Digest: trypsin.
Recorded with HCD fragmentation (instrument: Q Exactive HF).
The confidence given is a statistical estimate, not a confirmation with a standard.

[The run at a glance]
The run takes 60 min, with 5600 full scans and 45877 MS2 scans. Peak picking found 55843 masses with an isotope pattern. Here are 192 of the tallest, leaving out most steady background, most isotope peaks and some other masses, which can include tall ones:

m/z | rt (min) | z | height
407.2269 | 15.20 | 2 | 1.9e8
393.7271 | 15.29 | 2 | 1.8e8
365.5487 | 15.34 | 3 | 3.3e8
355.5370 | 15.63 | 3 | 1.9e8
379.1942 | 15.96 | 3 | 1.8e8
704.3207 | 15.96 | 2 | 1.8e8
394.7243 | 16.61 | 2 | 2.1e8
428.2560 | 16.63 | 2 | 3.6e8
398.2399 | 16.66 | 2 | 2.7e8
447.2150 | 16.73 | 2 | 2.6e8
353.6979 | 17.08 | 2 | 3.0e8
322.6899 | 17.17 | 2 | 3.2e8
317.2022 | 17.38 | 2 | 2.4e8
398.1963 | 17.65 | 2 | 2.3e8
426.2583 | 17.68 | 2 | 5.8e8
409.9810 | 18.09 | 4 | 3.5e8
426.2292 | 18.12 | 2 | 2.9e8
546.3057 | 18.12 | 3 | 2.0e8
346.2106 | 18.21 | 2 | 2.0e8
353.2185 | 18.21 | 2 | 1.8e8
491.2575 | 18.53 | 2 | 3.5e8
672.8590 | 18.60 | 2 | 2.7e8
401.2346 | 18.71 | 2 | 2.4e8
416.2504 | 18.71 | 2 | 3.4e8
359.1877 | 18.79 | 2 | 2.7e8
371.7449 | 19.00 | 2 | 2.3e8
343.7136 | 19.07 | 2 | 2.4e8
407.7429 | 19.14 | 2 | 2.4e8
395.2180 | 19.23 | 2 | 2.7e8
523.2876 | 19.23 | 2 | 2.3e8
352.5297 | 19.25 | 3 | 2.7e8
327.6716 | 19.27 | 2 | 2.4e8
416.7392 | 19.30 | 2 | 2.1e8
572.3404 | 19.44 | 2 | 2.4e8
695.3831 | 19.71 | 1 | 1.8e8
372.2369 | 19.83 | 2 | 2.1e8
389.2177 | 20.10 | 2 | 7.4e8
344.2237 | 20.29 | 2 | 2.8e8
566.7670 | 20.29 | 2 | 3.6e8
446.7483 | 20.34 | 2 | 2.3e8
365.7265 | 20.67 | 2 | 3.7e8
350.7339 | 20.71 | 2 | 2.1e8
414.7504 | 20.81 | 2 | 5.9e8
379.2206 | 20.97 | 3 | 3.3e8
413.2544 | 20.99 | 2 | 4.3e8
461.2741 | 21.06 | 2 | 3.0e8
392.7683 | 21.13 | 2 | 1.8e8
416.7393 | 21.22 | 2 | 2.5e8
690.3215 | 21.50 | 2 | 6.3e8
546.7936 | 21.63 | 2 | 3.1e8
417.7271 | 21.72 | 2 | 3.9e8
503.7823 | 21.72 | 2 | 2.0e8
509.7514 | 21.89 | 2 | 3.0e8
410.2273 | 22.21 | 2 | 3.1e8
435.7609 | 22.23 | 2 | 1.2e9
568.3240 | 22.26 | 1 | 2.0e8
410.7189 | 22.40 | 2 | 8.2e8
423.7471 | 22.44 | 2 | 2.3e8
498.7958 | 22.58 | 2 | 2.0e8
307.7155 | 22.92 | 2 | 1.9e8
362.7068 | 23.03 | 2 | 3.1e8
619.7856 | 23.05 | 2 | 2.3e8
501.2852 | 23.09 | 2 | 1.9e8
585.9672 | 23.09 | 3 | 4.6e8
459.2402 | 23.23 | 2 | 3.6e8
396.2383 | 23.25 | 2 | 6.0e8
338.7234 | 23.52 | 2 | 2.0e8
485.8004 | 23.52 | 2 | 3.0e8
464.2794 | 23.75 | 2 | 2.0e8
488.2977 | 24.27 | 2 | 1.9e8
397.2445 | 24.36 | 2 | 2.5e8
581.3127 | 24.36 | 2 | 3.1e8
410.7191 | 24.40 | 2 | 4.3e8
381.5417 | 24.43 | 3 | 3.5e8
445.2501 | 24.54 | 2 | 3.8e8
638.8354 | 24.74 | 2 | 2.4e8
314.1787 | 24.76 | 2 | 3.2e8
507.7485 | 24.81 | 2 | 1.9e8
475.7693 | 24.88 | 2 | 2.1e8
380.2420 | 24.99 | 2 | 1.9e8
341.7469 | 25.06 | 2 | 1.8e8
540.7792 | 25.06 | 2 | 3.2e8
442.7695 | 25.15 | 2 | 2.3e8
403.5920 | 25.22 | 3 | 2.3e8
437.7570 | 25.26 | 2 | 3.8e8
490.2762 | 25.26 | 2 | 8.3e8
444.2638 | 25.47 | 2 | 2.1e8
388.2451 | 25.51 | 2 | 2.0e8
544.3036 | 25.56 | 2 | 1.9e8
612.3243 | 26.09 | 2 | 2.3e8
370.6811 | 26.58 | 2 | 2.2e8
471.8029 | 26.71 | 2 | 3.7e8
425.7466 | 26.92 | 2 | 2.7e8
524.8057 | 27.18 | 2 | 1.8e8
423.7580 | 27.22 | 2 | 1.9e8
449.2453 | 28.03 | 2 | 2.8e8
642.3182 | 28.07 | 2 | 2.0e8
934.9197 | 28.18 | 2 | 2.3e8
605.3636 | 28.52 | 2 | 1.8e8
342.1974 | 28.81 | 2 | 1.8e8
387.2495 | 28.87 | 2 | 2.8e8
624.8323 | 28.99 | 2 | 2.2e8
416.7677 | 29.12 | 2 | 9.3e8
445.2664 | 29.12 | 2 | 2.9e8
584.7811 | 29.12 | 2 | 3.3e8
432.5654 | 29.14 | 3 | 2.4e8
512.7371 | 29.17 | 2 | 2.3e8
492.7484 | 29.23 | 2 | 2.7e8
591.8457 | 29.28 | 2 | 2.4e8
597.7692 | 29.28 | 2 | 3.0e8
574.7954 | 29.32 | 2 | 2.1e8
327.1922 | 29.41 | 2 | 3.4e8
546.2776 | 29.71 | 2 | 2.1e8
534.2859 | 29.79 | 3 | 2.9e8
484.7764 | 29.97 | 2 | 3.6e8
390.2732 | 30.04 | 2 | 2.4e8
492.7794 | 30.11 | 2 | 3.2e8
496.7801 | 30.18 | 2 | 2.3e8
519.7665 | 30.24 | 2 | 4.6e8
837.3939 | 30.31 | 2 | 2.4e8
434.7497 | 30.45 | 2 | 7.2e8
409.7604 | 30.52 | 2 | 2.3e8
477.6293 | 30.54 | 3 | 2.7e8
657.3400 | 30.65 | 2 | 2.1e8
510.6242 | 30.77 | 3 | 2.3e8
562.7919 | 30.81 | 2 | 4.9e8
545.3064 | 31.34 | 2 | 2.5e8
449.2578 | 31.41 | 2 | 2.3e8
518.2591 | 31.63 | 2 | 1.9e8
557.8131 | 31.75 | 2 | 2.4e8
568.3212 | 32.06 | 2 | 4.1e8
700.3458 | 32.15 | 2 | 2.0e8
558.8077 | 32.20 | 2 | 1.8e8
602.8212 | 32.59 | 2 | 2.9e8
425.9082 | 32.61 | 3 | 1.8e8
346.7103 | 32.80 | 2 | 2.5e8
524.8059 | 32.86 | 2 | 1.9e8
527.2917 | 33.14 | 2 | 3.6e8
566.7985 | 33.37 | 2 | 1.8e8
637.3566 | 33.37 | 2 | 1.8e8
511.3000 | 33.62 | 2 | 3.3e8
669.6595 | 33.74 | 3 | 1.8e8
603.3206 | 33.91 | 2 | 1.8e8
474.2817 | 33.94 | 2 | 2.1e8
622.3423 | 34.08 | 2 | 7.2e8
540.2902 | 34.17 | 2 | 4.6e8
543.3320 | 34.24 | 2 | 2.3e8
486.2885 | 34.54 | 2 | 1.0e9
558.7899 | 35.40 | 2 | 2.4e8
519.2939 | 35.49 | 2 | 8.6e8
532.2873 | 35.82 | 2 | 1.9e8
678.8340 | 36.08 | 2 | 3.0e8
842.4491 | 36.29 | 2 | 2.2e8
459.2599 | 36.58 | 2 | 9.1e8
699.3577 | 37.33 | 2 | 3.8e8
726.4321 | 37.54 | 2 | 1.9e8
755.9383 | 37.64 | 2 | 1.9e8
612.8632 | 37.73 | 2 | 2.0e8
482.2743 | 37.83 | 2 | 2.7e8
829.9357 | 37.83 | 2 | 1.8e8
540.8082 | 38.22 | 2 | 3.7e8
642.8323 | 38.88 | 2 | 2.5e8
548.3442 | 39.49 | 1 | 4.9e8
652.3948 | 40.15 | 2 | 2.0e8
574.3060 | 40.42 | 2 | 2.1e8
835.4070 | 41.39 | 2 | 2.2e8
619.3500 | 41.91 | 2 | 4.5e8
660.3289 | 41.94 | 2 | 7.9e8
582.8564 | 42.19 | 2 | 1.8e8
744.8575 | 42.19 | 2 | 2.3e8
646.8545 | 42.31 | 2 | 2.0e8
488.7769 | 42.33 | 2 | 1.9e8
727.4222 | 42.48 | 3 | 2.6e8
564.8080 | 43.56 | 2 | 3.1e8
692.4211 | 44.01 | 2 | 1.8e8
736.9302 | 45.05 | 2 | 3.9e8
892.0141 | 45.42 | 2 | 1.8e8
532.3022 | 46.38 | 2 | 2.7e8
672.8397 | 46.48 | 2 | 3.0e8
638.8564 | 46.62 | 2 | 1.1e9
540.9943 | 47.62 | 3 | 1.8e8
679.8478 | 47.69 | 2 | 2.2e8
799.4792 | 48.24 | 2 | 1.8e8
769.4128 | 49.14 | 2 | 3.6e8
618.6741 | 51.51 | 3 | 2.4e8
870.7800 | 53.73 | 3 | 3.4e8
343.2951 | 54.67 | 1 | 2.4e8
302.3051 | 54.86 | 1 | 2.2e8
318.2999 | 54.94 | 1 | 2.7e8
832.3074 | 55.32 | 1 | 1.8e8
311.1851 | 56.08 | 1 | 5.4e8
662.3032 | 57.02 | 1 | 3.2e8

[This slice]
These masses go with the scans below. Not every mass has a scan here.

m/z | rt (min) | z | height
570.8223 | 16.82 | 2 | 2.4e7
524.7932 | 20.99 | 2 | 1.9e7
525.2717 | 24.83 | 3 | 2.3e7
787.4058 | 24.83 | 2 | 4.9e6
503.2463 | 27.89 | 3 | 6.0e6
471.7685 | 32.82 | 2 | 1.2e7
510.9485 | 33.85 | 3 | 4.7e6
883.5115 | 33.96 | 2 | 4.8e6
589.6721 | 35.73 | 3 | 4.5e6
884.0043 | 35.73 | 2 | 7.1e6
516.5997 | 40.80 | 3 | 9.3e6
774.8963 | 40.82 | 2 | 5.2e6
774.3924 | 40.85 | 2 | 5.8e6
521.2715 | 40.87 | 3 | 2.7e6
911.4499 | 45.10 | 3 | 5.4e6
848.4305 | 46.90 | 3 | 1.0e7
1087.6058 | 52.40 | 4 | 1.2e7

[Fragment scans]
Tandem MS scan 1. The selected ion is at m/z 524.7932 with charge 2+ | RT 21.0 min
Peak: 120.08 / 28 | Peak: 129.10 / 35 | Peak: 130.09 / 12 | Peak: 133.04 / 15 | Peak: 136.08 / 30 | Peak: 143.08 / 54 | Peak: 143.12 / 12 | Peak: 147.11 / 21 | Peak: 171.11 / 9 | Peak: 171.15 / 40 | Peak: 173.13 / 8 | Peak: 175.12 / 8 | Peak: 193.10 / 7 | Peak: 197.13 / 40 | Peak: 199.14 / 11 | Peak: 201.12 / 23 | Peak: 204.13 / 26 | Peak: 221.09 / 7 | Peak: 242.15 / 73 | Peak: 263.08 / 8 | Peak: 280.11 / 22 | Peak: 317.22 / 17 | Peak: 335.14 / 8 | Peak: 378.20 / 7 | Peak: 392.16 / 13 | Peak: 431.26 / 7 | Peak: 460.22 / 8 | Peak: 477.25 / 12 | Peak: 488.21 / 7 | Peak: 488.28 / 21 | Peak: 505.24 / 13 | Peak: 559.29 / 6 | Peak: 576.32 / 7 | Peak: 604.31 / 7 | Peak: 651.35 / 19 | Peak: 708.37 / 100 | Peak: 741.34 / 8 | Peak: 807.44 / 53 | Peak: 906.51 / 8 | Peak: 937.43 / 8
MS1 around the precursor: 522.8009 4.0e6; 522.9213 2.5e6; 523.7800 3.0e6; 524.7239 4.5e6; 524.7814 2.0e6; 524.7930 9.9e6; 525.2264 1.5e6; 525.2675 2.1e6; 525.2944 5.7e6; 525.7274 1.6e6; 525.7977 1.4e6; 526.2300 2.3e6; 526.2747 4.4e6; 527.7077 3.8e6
Explained peaks:
y1 +K: 147.11
y2 +G: 204.13
y3 +I: 317.22
y4 +N: 431.26
y5 +G: 488.28
y6 +Y: 651.35
y7 +G: 708.37
y8 +V: 807.44
y9 +V: 906.51
b2 +AA: 143.08
b3 +V: 242.15
y1-H2O: 129.10
y1-NH3: 130.09
int. AV-CO: 143.12
int. AV: 171.11
int. VV-CO: 171.15
int. GY-CO: 193.10
int. VV: 199.14
int. GY: 221.09
int. YGN: 335.14
int. GYGN: 392.16
imm Y: 136.08
Match: AAVVGYGNIGK
Estimated confidence: 99%

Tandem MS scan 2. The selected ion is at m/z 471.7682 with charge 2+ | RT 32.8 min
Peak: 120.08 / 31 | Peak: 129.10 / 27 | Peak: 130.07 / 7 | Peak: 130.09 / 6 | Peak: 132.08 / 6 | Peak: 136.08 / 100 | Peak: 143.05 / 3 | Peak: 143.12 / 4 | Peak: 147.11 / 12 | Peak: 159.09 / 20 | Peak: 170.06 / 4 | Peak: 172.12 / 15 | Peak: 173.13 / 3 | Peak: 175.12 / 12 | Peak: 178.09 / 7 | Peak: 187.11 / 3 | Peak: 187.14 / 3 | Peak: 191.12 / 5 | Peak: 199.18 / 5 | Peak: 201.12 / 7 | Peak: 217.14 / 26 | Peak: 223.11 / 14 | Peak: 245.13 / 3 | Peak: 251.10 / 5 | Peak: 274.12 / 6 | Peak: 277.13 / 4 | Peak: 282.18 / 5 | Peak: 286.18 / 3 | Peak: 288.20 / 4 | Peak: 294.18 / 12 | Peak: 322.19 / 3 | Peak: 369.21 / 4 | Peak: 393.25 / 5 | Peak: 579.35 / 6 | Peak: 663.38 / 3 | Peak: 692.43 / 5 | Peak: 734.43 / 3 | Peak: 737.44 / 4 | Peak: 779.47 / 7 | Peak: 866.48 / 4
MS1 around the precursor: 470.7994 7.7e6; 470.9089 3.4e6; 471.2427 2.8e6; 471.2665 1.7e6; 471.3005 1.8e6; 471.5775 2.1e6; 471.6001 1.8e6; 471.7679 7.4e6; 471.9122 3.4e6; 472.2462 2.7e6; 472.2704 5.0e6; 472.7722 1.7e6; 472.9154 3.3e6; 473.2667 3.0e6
Explained peaks:
y1 +K: 147.11
y2 +F: 294.18
y3 +V: 393.25
y5 +SV: 579.35
y6 +L: 692.43
y7 +S: 779.47
b2 +YS: 251.10
y1-H2O: 129.10
y1-NH3: 130.09
a2: 223.11
int. SV: 187.11
int. SL: 201.12
int. SVV: 286.18
imm F: 120.08
imm Y: 136.08
Match: YSLSVVFK
Estimated confidence: 99%

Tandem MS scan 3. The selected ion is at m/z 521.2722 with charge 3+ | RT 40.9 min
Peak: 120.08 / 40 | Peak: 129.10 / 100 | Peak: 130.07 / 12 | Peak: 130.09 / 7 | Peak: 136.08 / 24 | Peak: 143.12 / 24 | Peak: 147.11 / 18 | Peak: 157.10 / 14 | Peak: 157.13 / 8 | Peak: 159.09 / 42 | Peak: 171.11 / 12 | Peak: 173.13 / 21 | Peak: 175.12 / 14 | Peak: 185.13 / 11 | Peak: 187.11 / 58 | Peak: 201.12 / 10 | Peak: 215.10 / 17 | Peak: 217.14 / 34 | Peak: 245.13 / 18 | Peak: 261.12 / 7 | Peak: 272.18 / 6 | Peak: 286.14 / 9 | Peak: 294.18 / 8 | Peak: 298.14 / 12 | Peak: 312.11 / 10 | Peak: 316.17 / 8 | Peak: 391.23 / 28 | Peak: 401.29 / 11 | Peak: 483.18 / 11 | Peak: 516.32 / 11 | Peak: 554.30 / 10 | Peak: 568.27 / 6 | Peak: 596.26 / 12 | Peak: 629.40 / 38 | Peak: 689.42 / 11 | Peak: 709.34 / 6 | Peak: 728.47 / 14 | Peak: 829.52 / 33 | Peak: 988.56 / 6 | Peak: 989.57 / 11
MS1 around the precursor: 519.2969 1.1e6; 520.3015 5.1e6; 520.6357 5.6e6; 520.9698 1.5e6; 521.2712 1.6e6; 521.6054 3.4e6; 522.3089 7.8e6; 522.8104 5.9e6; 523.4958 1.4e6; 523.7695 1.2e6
Explained peaks:
y1 +K: 147.11
y2 +F: 294.18
y3 +P: 391.23
y4 +Y: 554.30
b2 +C[Propionamide]H: 312.11
b4 +NG: 483.18
b5 +I: 596.26
b6 +L: 709.34
y1-H2O: 129.10
y1-NH3: 130.09
a5: 568.27
imm F: 120.08
imm Y: 136.08
imm W: 159.09
Match: C[Propionamide]HNGILWLYPFK
Estimated confidence: 75%
Other candidates: anything else, probability 25%

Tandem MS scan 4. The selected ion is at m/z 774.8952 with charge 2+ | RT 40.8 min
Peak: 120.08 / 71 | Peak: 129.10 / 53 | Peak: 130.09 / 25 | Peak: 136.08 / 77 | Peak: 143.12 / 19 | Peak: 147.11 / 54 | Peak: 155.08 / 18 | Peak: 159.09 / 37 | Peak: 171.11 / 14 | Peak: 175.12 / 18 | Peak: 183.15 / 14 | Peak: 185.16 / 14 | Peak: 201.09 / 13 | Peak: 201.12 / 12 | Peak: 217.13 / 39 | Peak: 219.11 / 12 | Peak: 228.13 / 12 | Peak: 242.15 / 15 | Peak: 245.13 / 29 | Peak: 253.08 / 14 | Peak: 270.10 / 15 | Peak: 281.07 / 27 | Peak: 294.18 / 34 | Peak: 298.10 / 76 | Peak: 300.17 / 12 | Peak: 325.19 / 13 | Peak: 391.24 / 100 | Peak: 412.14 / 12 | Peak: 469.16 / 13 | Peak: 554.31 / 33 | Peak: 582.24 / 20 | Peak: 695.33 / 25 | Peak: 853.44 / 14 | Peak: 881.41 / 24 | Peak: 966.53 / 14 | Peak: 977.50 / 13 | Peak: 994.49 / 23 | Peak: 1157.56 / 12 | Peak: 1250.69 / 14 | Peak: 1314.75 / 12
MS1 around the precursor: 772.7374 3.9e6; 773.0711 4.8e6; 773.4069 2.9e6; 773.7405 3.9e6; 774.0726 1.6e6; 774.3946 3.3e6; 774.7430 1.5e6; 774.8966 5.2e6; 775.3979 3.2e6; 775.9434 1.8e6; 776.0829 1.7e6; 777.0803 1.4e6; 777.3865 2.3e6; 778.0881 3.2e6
Explained peaks:
y1 +K: 147.11
y2 +F: 294.18
y3 +P: 391.24
y10: 1250.69
b2 +C[Carbamidomethyl]H: 298.10
b3 +N: 412.14
b4 +G: 469.16
b5 +I: 582.24
b6 +L: 695.33
b7 +W: 881.41
b8 +L: 994.49
b9 +Y: 1157.56
y1-H2O: 129.10
y1-NH3: 130.09
a2: 270.10
int. GI-CO: 143.12
int. GI: 171.11
int. PF-CO: 217.13
int. PF: 245.13
imm F: 120.08
imm Y: 136.08
imm W: 159.09
Match: C[Carbamidomethyl]HNGILWLYPFK as its M+1 isotope
Estimated confidence: 99%

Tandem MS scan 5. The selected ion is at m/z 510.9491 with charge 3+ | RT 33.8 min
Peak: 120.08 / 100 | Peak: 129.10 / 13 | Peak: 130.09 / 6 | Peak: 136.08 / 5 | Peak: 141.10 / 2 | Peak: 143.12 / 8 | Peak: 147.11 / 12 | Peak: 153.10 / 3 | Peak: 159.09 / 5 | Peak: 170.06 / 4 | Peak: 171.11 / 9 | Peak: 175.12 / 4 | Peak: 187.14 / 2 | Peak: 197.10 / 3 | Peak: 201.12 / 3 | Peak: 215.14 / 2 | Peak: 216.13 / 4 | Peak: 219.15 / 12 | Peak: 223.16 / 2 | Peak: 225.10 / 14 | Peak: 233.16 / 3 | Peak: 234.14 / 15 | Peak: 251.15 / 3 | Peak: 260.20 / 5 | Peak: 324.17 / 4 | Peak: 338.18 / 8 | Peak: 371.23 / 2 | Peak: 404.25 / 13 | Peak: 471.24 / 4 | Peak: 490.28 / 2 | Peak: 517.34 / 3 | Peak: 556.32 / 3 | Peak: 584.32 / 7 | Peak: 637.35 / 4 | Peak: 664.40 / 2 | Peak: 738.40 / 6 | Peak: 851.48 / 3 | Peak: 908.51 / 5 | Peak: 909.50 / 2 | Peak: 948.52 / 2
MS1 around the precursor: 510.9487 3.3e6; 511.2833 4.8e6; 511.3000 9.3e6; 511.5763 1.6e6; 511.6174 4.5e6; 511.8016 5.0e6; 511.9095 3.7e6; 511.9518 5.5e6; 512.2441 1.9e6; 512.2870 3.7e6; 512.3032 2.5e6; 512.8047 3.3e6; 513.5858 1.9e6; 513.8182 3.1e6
Explained peaks:
y1 +K: 147.11
y2 +S: 234.14
y4 +GI: 404.25
y5 +I: 517.34
y6 +F: 664.40
b4: 471.24
b5 +L: 584.32
y1-H2O: 129.10
y1-NH3: 130.09
y2-H2O: 216.13
a2: 219.15
a5: 556.32
int. SH-CO: 197.10
int. IS: 201.12
int. HL-CO: 223.16
int. SH: 225.10
int. HL: 251.15
int. VSH: 324.17
int. SHL: 338.18
int. IGIS: 371.23
imm F: 120.08
Match: FVSHLPADFIGISK
Estimated confidence: 99%
Probable second peptide in the scan: LGLTFTEIK [z=2] - b2 171.11, y2 260.20, y4 490.28, y5 637.35, y6 738.40, y7 851.48, y8 908.51

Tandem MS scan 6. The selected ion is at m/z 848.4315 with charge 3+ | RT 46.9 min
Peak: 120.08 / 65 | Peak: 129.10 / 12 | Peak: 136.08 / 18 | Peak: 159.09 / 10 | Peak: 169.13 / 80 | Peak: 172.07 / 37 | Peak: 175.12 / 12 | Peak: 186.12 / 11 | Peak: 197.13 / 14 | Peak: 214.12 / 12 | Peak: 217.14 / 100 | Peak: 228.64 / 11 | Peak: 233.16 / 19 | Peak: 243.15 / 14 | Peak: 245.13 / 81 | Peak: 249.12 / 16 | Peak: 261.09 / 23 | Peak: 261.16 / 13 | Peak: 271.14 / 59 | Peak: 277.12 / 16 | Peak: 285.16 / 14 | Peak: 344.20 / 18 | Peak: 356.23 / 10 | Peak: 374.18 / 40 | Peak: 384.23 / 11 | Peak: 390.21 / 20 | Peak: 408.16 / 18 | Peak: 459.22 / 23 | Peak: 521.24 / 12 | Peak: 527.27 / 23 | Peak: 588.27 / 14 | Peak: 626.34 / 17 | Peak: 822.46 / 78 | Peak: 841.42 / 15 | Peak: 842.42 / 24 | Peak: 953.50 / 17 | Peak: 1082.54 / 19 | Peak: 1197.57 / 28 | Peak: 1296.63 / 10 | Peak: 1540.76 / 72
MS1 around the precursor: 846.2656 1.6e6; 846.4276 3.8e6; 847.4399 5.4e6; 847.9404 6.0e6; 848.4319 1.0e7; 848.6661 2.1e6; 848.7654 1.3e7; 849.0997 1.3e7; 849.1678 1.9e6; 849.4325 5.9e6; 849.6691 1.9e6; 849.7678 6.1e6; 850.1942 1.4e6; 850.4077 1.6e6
Explained peaks:
y1 +R: 175.12
y3 +NT: 390.21
y4 +H: 527.27
y5 +V: 626.34
y7 +PV: 822.46
y8 +M: 953.50
y9 +E: 1082.54
y10 +D: 1197.57
y11 +V: 1296.63
y13 +PF: 1540.76
b2 +LM: 245.13
b3 +E: 374.18
b4 +F: 521.24
a2: 217.14
parent-H2O³⁺: 842.42
int. VP-CO: 169.13
int. GN: 172.07
int. NV-CO: 186.12
int. VP: 197.13
int. NV: 214.12
int. FL-CO: 233.16
int. EF-CO: 249.12
int. ME: 261.09
int. FL: 261.16
int. GNV: 271.14
int. EF: 277.12
int. LGN: 285.16
int. VPF: 344.20
int. LGNV: 384.23
int. MEF: 408.16
int. PFVD: 459.22
int. PFVDE: 588.27
imm F: 120.08
Match: LMEFLGNVVPFVDEMPVVHNTR
Estimated confidence: 99%

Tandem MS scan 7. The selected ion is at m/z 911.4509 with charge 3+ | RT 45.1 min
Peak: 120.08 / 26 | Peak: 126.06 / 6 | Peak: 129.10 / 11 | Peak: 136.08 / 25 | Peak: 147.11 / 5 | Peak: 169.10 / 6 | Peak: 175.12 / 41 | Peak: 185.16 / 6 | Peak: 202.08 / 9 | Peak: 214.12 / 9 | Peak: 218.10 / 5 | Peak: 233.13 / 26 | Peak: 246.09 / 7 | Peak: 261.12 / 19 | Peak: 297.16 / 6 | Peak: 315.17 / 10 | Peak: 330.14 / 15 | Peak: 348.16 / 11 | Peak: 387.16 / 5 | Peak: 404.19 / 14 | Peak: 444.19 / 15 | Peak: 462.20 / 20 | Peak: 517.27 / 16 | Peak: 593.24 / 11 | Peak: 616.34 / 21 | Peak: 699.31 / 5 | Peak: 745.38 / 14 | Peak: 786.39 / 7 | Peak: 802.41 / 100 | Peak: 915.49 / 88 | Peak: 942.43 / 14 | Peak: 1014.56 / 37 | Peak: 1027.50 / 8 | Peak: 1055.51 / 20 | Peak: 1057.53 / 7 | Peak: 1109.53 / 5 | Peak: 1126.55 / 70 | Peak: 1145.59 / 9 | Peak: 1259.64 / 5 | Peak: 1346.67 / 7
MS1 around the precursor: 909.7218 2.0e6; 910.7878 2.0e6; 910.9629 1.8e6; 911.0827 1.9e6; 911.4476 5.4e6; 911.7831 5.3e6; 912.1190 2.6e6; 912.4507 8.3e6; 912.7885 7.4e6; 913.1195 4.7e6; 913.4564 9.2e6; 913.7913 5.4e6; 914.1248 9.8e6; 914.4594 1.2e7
Explained peaks:
y1 +R: 175.12
y3 +ND: 404.19
y4 +L: 517.27
y5 +V: 616.34
y6 +E: 745.38
y7 +G: 802.41
y8 +L: 915.49
y9 +V: 1014.56
y10 +M: 1145.59
y11 +N: 1259.64
y12 +S: 1346.67
b2 +VN: 214.12
b3 +T: 315.17
b8: 942.43
b9 +I: 1055.51
b10 +A: 1126.55
y3-NH3: 387.16
b3-H2O: 297.16
b10-NH3: 1109.53
int. AP: 169.10
int. SN: 202.08
int. NM-CO: 218.10
int. PY-CO: 233.13
int. NM: 246.09
int. PY: 261.12
int. PYS-H2O: 330.14
int. PYS: 348.16
int. PYSN: 462.20
int. PYSNM: 593.24
imm F: 120.08
imm Y: 136.08
Match: VNTIFDHDIAPYSNMVLGEVLNDR
Estimated confidence: 99%

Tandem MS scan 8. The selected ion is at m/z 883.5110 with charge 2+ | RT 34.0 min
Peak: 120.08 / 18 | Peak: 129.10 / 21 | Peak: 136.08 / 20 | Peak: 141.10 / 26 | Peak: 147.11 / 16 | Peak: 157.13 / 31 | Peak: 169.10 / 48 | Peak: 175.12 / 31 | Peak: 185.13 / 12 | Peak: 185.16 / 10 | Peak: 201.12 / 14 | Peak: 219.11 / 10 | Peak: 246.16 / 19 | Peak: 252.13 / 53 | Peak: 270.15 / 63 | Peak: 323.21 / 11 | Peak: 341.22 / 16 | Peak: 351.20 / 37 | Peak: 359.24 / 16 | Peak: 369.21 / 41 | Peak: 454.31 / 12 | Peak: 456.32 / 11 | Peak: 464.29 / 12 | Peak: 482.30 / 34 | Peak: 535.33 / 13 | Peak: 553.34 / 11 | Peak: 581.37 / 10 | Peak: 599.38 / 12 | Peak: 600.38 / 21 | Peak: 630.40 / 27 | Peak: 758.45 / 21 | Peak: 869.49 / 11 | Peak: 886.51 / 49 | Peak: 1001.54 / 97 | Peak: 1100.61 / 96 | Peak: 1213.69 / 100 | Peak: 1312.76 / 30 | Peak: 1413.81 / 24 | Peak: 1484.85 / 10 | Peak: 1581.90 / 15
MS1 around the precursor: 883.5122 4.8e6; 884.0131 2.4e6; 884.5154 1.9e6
Explained peaks:
y1 +R: 175.12
y2 +A: 246.16
y3 +I: 359.24
y6 +GTI: 630.40
y7 +Q: 758.45
y8 +Q: 886.51
y9 +D: 1001.54
y10 +V: 1100.61
y11 +L: 1213.69
y12 +V: 1312.76
y13 +T: 1413.81
y14 +A: 1484.85
y15 +P: 1581.90
b2 +AI: 185.13
b6: 553.34
y8-NH3: 869.49
b6-H2O: 535.33
a2: 157.13
int. PA-CO: 141.10
int. PA: 169.10
int. TV: 201.12
int. PAT-H2O: 252.13
int. PAT: 270.15
int. PATV: 369.21
int. PATVL: 482.30
int. PATVLV: 581.37
Match: AIPATVLVDQQGTIIAR
Estimated confidence: 99%

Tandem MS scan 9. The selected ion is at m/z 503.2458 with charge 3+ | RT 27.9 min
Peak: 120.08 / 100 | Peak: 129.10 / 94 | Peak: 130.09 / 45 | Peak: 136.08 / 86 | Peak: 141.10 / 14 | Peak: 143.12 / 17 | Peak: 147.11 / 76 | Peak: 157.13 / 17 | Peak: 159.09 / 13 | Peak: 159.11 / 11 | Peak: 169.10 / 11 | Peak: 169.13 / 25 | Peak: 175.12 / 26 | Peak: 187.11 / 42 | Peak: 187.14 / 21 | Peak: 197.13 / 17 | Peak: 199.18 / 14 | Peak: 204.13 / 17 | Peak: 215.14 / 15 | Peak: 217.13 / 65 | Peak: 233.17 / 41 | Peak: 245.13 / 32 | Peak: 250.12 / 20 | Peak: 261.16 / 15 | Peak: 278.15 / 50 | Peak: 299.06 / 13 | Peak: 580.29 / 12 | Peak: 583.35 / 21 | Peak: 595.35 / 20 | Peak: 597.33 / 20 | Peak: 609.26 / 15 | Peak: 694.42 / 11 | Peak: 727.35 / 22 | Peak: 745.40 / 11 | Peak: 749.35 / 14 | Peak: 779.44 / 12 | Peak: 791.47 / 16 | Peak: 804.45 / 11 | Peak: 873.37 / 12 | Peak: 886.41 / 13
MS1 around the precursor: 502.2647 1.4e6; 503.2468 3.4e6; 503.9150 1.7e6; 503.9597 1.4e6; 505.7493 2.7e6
Explained peaks:
y1 +K: 147.11
y2 +M: 278.15
y6: 749.35
y7 +H: 886.41
b2 +PF: 245.13
y1-H2O: 129.10
y1-NH3: 130.09
a2: 217.13
int. IT-CO: 187.14
int. IT-H2O: 197.13
int. IT: 215.14
int. FI-CO: 233.17
int. FI: 261.16
imm F: 120.08
imm Y: 136.08
Match: PFITYHNELDMK
Estimated confidence: 85%
Other candidates: anything else, probability 15%

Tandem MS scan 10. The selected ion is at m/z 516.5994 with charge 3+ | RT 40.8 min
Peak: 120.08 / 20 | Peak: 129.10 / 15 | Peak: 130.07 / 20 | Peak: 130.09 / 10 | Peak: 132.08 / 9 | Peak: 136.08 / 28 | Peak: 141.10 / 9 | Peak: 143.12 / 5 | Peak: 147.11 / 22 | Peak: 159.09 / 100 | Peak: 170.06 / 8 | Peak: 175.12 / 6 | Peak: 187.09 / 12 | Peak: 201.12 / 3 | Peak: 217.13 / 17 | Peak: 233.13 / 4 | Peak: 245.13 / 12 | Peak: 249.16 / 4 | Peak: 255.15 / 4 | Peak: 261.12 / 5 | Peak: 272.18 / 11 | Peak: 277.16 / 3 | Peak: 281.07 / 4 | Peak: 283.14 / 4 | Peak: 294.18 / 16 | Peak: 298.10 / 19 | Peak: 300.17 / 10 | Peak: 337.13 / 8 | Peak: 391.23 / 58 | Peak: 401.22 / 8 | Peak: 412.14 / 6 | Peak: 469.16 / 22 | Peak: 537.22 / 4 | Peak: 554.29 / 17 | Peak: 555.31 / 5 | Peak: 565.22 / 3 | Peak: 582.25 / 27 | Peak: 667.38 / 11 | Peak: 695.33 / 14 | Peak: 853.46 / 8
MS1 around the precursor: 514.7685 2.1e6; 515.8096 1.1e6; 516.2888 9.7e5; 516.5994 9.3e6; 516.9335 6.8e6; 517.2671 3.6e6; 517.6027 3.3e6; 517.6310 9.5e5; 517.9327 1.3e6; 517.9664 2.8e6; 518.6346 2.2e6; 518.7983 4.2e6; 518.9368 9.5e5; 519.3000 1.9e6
Explained peaks:
y1 +K: 147.11
y2 +F: 294.18
y3 +P: 391.23
y4 +Y: 554.29
y5 +L: 667.38
y6 +W: 853.46
b2 +C[Carbamidomethyl]H: 298.10
b3 +N: 412.14
b4 +G: 469.16
b5 +I: 582.25
b6 +L: 695.33
y1-H2O: 129.10
y1-NH3: 130.09
y2-NH3: 277.16
b5-NH3: 565.22
int. PF-CO: 217.13
int. YP-CO: 233.13
int. PF: 245.13
int. YP: 261.12
int. LW-CO: 272.18
int. LW: 300.17
imm F: 120.08
imm Y: 136.08
imm W: 159.09
Match: C[Carbamidomethyl]HNGILWLYPFK
Estimated confidence: 99%

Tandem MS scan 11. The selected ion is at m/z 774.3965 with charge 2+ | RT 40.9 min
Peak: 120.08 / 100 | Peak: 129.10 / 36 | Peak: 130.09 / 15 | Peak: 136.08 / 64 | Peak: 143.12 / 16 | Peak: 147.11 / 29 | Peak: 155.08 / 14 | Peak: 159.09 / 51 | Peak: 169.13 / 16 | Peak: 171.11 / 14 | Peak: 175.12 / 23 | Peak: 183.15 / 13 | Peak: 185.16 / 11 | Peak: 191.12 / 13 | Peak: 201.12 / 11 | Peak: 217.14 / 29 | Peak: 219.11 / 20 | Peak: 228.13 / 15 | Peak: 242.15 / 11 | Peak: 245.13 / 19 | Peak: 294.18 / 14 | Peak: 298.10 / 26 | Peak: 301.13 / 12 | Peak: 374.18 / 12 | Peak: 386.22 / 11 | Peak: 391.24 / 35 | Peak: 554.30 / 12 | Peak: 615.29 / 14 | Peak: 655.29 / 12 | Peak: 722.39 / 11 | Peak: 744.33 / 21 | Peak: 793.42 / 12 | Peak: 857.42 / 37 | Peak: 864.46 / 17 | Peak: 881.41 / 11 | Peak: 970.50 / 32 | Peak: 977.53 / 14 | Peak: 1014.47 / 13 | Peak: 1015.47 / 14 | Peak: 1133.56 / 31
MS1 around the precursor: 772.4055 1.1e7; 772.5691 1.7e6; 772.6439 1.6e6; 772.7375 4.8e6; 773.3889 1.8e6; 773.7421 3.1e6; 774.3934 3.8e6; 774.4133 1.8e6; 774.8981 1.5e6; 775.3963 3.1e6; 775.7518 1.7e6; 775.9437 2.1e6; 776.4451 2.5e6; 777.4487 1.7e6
Same neutral mass as scan 10, at another charge and at about the same time. The peaks in common include that scan's b2, y1, y2, y3 and y4.
Explained peaks:
y1 +K: 147.11
y2 +F: 294.18
y3 +P: 391.24
y4 +Y: 554.30
b2 +C[Carbamidomethyl]H: 298.10
b7: 881.41
y1-H2O: 129.10
y1-NH3: 130.09
int. GI-CO: 143.12
int. GI: 171.11
int. PF-CO: 217.14
int. PF: 245.13
imm F: 120.08
imm Y: 136.08
imm W: 159.09
Match: C[Carbamidomethyl]HNGILWLYPFK
Estimated confidence: 99%

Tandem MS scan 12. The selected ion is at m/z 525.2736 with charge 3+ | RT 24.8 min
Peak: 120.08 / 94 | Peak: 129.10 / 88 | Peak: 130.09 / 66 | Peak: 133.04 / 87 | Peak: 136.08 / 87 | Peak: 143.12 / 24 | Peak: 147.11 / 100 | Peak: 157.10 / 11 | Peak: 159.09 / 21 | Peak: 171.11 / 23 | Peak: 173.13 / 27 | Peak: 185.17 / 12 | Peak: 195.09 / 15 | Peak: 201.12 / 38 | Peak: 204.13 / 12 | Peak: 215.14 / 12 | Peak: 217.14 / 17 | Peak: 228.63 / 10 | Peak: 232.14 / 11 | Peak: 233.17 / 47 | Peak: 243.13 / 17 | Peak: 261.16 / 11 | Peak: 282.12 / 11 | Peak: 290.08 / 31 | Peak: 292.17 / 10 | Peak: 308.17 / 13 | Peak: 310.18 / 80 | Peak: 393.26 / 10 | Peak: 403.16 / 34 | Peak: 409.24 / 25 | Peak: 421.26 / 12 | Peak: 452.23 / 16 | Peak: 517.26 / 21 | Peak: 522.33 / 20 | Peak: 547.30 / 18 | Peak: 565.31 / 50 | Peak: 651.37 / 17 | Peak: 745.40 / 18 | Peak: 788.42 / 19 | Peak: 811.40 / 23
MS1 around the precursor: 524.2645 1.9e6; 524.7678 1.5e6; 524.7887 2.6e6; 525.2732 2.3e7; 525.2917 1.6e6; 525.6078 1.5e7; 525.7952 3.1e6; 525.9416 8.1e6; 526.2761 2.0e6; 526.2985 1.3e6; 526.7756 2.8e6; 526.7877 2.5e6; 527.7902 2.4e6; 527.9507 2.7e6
Explained peaks:
y1 +K: 147.11
y2 +Y: 310.18
y3 +V: 409.24
y4 +L: 522.33
y5 +E: 651.37
y6 +C[Carbamidomethyl]: 811.40
b2 +LG: 171.11
b4 +IH: 421.26
b6 +GS: 565.31
y1-H2O: 129.10
y1-NH3: 130.09
y2-H2O: 292.17
b6-H2O: 547.30
b8-H2O: 745.40
a2: 143.12
a4: 393.26
int. HG: 195.09
int. EL-CO: 215.14
int. EL: 243.13
int. HGS: 282.12
int. C[Carbamidomethyl]E: 290.08
int. GIH: 308.17
int. C[Carbamidomethyl]EL: 403.16
imm C(cam): 133.04
imm Y: 136.08
Match: LGIHGSPTC[Carbamidomethyl]ELVYK
Estimated confidence: 99%

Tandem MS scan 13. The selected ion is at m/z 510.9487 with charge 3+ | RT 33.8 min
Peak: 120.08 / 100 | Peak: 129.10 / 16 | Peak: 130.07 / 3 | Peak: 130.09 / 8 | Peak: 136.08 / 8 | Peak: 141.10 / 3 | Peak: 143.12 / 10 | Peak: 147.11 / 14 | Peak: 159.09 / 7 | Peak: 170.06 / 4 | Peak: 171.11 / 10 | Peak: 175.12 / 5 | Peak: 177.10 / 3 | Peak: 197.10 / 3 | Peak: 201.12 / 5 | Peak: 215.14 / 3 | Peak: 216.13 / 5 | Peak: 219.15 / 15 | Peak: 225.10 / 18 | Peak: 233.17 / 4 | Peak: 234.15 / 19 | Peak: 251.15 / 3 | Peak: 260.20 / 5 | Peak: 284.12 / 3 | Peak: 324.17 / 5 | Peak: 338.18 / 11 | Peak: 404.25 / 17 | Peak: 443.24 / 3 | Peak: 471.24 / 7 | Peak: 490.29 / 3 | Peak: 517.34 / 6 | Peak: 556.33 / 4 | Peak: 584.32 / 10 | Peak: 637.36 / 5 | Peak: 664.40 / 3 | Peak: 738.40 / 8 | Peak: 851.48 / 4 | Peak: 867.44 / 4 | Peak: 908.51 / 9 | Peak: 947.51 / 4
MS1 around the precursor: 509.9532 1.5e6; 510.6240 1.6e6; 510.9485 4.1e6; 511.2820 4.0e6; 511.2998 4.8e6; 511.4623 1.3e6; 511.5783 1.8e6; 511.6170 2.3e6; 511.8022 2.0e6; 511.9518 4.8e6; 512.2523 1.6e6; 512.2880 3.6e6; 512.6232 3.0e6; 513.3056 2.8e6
The same precursor as scan 5 and at about the same time. Shared peaks include that scan's b4, b5, y1, y2, y4, y5 and y6.
Explained peaks:
y1 +K: 147.11
y2 +S: 234.15
y4 +GI: 404.25
y5 +I: 517.34
y6 +F: 664.40
y9 +PAD: 947.51
b4: 471.24
b5 +L: 584.32
b8 +PAD: 867.44
y1-H2O: 129.10
y1-NH3: 130.09
y2-H2O: 216.13
a2: 219.15
a4: 443.24
a5: 556.33
int. SH-CO: 197.10
int. IS: 201.12
int. SH: 225.10
int. HL: 251.15
int. PAD: 284.12
int. VSH: 324.17
int. SHL: 338.18
imm F: 120.08
Match: FVSHLPADFIGISK
Estimated confidence: 99%
Probable second peptide in the scan: LGLTFTEIK [z=2] - b2 171.11, y2 260.20, y4 490.29, y5 637.36, y6 738.40, y7 851.48, y8 908.51

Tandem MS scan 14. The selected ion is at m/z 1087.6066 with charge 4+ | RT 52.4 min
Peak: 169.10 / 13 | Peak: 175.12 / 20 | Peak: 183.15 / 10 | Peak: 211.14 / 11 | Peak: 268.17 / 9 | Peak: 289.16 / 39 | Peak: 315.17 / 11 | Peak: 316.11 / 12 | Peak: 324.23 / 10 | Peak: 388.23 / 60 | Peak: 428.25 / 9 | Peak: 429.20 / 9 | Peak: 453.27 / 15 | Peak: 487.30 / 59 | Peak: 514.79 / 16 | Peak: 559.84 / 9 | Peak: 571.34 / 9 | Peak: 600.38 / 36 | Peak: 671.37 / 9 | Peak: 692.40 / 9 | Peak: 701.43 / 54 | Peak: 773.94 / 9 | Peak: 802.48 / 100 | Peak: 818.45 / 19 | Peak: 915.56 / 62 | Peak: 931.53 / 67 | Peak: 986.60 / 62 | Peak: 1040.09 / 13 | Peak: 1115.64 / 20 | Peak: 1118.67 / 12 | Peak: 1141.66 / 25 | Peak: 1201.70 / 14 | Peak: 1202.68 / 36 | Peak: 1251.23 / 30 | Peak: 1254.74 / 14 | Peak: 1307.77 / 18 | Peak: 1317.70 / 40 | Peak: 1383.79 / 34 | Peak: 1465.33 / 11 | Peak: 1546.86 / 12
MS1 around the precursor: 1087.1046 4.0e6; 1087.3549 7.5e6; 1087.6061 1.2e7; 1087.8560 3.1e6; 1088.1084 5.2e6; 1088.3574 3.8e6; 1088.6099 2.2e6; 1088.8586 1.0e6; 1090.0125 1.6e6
Explained peaks:
y1 +R: 175.12
y2 +N: 289.16
y3 +V: 388.23
y4 +V: 487.30
y5 +L: 600.38
y6 +T: 701.43
y7 +T: 802.48
y8 +L: 915.56
y9 +A: 986.60
y10 +E: 1115.64
y11 +S: 1202.68
y12 +D: 1317.70
b3 +ISN: 315.17
b4 +L: 428.25
b6 +KD: 671.37
b7 +F: 818.45
b8 +L: 931.53
b9²⁺ +P: 514.79
b10 +I: 1141.66
b10²⁺: 571.34
b11 +L: 1254.74
b12 +E: 1383.79
b12²⁺: 692.40
b19²⁺: 1040.09
b22²⁺ +PLL: 1201.70
b23²⁺ +V: 1251.23
b24²⁺ +I: 1307.77
b27²⁺ +AED: 1465.33
int. PA: 169.10
int. LP-CO: 183.15
int. LP: 211.14
int. PAV: 268.17
int. AED: 316.11
int. LPI: 324.23
int. IAED: 429.20
int. PILE: 453.27
Match: ISNLKDFLPILEPAVQSGRPLLVIAEDVDSEALTTLVVNR as its M+2 isotope
Estimated confidence: 99%

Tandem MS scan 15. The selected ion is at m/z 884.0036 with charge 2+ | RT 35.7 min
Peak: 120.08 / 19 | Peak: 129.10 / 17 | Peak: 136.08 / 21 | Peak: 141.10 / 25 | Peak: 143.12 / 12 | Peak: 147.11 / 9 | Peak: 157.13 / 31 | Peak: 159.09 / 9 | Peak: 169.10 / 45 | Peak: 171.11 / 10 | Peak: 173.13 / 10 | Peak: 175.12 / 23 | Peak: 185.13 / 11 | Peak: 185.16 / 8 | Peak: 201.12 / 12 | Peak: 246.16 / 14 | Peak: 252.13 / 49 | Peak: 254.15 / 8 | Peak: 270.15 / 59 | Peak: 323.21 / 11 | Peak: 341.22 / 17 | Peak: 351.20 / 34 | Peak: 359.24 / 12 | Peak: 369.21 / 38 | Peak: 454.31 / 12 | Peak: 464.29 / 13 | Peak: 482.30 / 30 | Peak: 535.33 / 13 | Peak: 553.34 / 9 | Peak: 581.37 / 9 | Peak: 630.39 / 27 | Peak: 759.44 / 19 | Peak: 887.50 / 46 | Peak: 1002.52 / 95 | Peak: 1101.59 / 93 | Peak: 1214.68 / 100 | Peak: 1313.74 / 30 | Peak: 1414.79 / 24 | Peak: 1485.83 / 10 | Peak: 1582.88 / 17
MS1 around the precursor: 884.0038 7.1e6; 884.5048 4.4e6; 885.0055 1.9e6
Relative to scan 8, this peptide measures about 0.99 Da heavier. The peaks in common include that scan's b2, b6, y1, y2, y3 and y6. Shifted by that mass: that scan's y7 to 759.44, y8 to 887.50, y9 to 1002.52, y10 to 1101.59, y11 to 1214.68.
Explained peaks:
y1 +R: 175.12
y2 +A: 246.16
y3 +I: 359.24
y6 +GTI: 630.39
y7 +Q[Deamidated]: 759.44
y8 +Q: 887.50
y9 +D: 1002.52
y10 +V: 1101.59
y11 +L: 1214.68
y12 +V: 1313.74
y13 +T: 1414.79
y14 +A: 1485.83
y15 +P: 1582.88
b2 +AI: 185.13
b6: 553.34
b6-H2O: 535.33
a2: 157.13
int. PA-CO: 141.10
int. PA: 169.10
int. TV-CO: 173.13
int. TV: 201.12
int. PAT-H2O: 252.13
int. PAT: 270.15
int. PATV: 369.21
int. PATVL: 482.30
int. PATVLV: 581.37
Match: AIPATVLVDQQ[Deamidated]GTIIAR
Estimated confidence: 95%

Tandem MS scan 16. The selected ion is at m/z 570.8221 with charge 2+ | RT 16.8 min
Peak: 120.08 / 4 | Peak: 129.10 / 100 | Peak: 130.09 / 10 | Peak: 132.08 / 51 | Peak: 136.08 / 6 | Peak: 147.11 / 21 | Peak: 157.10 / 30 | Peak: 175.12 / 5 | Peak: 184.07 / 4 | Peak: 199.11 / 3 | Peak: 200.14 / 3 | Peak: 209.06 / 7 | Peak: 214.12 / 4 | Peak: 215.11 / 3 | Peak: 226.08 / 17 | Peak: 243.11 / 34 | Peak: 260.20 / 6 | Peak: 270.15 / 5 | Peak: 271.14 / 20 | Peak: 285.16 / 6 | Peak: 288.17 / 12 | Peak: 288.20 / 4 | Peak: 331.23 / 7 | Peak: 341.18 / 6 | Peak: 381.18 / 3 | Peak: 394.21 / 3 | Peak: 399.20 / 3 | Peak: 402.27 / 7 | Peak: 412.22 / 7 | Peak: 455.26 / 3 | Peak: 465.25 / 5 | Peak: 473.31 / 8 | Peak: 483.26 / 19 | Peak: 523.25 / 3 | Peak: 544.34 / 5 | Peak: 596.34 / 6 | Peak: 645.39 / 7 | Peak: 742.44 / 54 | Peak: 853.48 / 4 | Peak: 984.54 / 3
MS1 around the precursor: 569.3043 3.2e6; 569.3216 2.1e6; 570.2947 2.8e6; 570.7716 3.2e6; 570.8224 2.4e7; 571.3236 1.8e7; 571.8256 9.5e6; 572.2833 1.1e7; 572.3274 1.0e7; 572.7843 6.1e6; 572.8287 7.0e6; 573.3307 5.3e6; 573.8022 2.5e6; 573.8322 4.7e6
Explained peaks:
y1 +K: 147.11
y2 +I: 260.20
y3 +A: 331.23
y4 +A: 402.27
y5 +A: 473.31
y6 +A: 544.34
y7 +T: 645.39
y8 +P: 742.44
y10 +NQ: 984.54
b2 +GV: 157.10
b3 +N: 271.14
b4 +Q: 399.20
y1-NH3: 130.09
y9-NH3: 853.48
a2: 129.10
int. PT: 199.11
int. VN: 214.12
int. NQ-CO: 215.11
int. NQ: 243.11
int. PTA: 270.15
int. AAAA: 285.16
int. PTAA: 341.18
int. PTAAA: 412.22
int. PTAAAA: 483.26
Match: GVNQPTAAAAIK
Estimated confidence: 99%

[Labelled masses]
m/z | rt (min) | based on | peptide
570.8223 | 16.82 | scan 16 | GVNQPTAAAAIK
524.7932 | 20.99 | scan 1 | AAVVGYGNIGK
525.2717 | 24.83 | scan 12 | LGIHGSPTC[Carbamidomethyl]ELVYK
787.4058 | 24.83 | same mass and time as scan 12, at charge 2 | LGIHGSPTC[Carbamidomethyl]ELVYK
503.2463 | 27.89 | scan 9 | PFITYHNELDMK
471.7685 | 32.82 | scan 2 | YSLSVVFK
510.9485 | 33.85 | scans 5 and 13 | FVSHLPADFIGISK
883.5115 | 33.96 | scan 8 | AIPATVLVDQQGTIIAR
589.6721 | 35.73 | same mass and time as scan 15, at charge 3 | AIPATVLVDQQ[Deamidated]GTIIAR
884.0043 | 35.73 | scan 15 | AIPATVLVDQQ[Deamidated]GTIIAR
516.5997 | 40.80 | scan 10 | C[Carbamidomethyl]HNGILWLYPFK
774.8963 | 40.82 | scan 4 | C[Carbamidomethyl]HNGILWLYPFK as its M+1 isotope
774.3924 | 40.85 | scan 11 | C[Carbamidomethyl]HNGILWLYPFK
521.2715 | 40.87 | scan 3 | C[Propionamide]HNGILWLYPFK (uncertain)
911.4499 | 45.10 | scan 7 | VNTIFDHDIAPYSNMVLGEVLNDR
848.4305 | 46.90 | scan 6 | LMEFLGNVVPFVDEMPVVHNTR
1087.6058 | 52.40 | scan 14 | ISNLKDFLPILEPAVQSGRPLLVIAEDVDSEALTTLVVNR as its M+2 isotope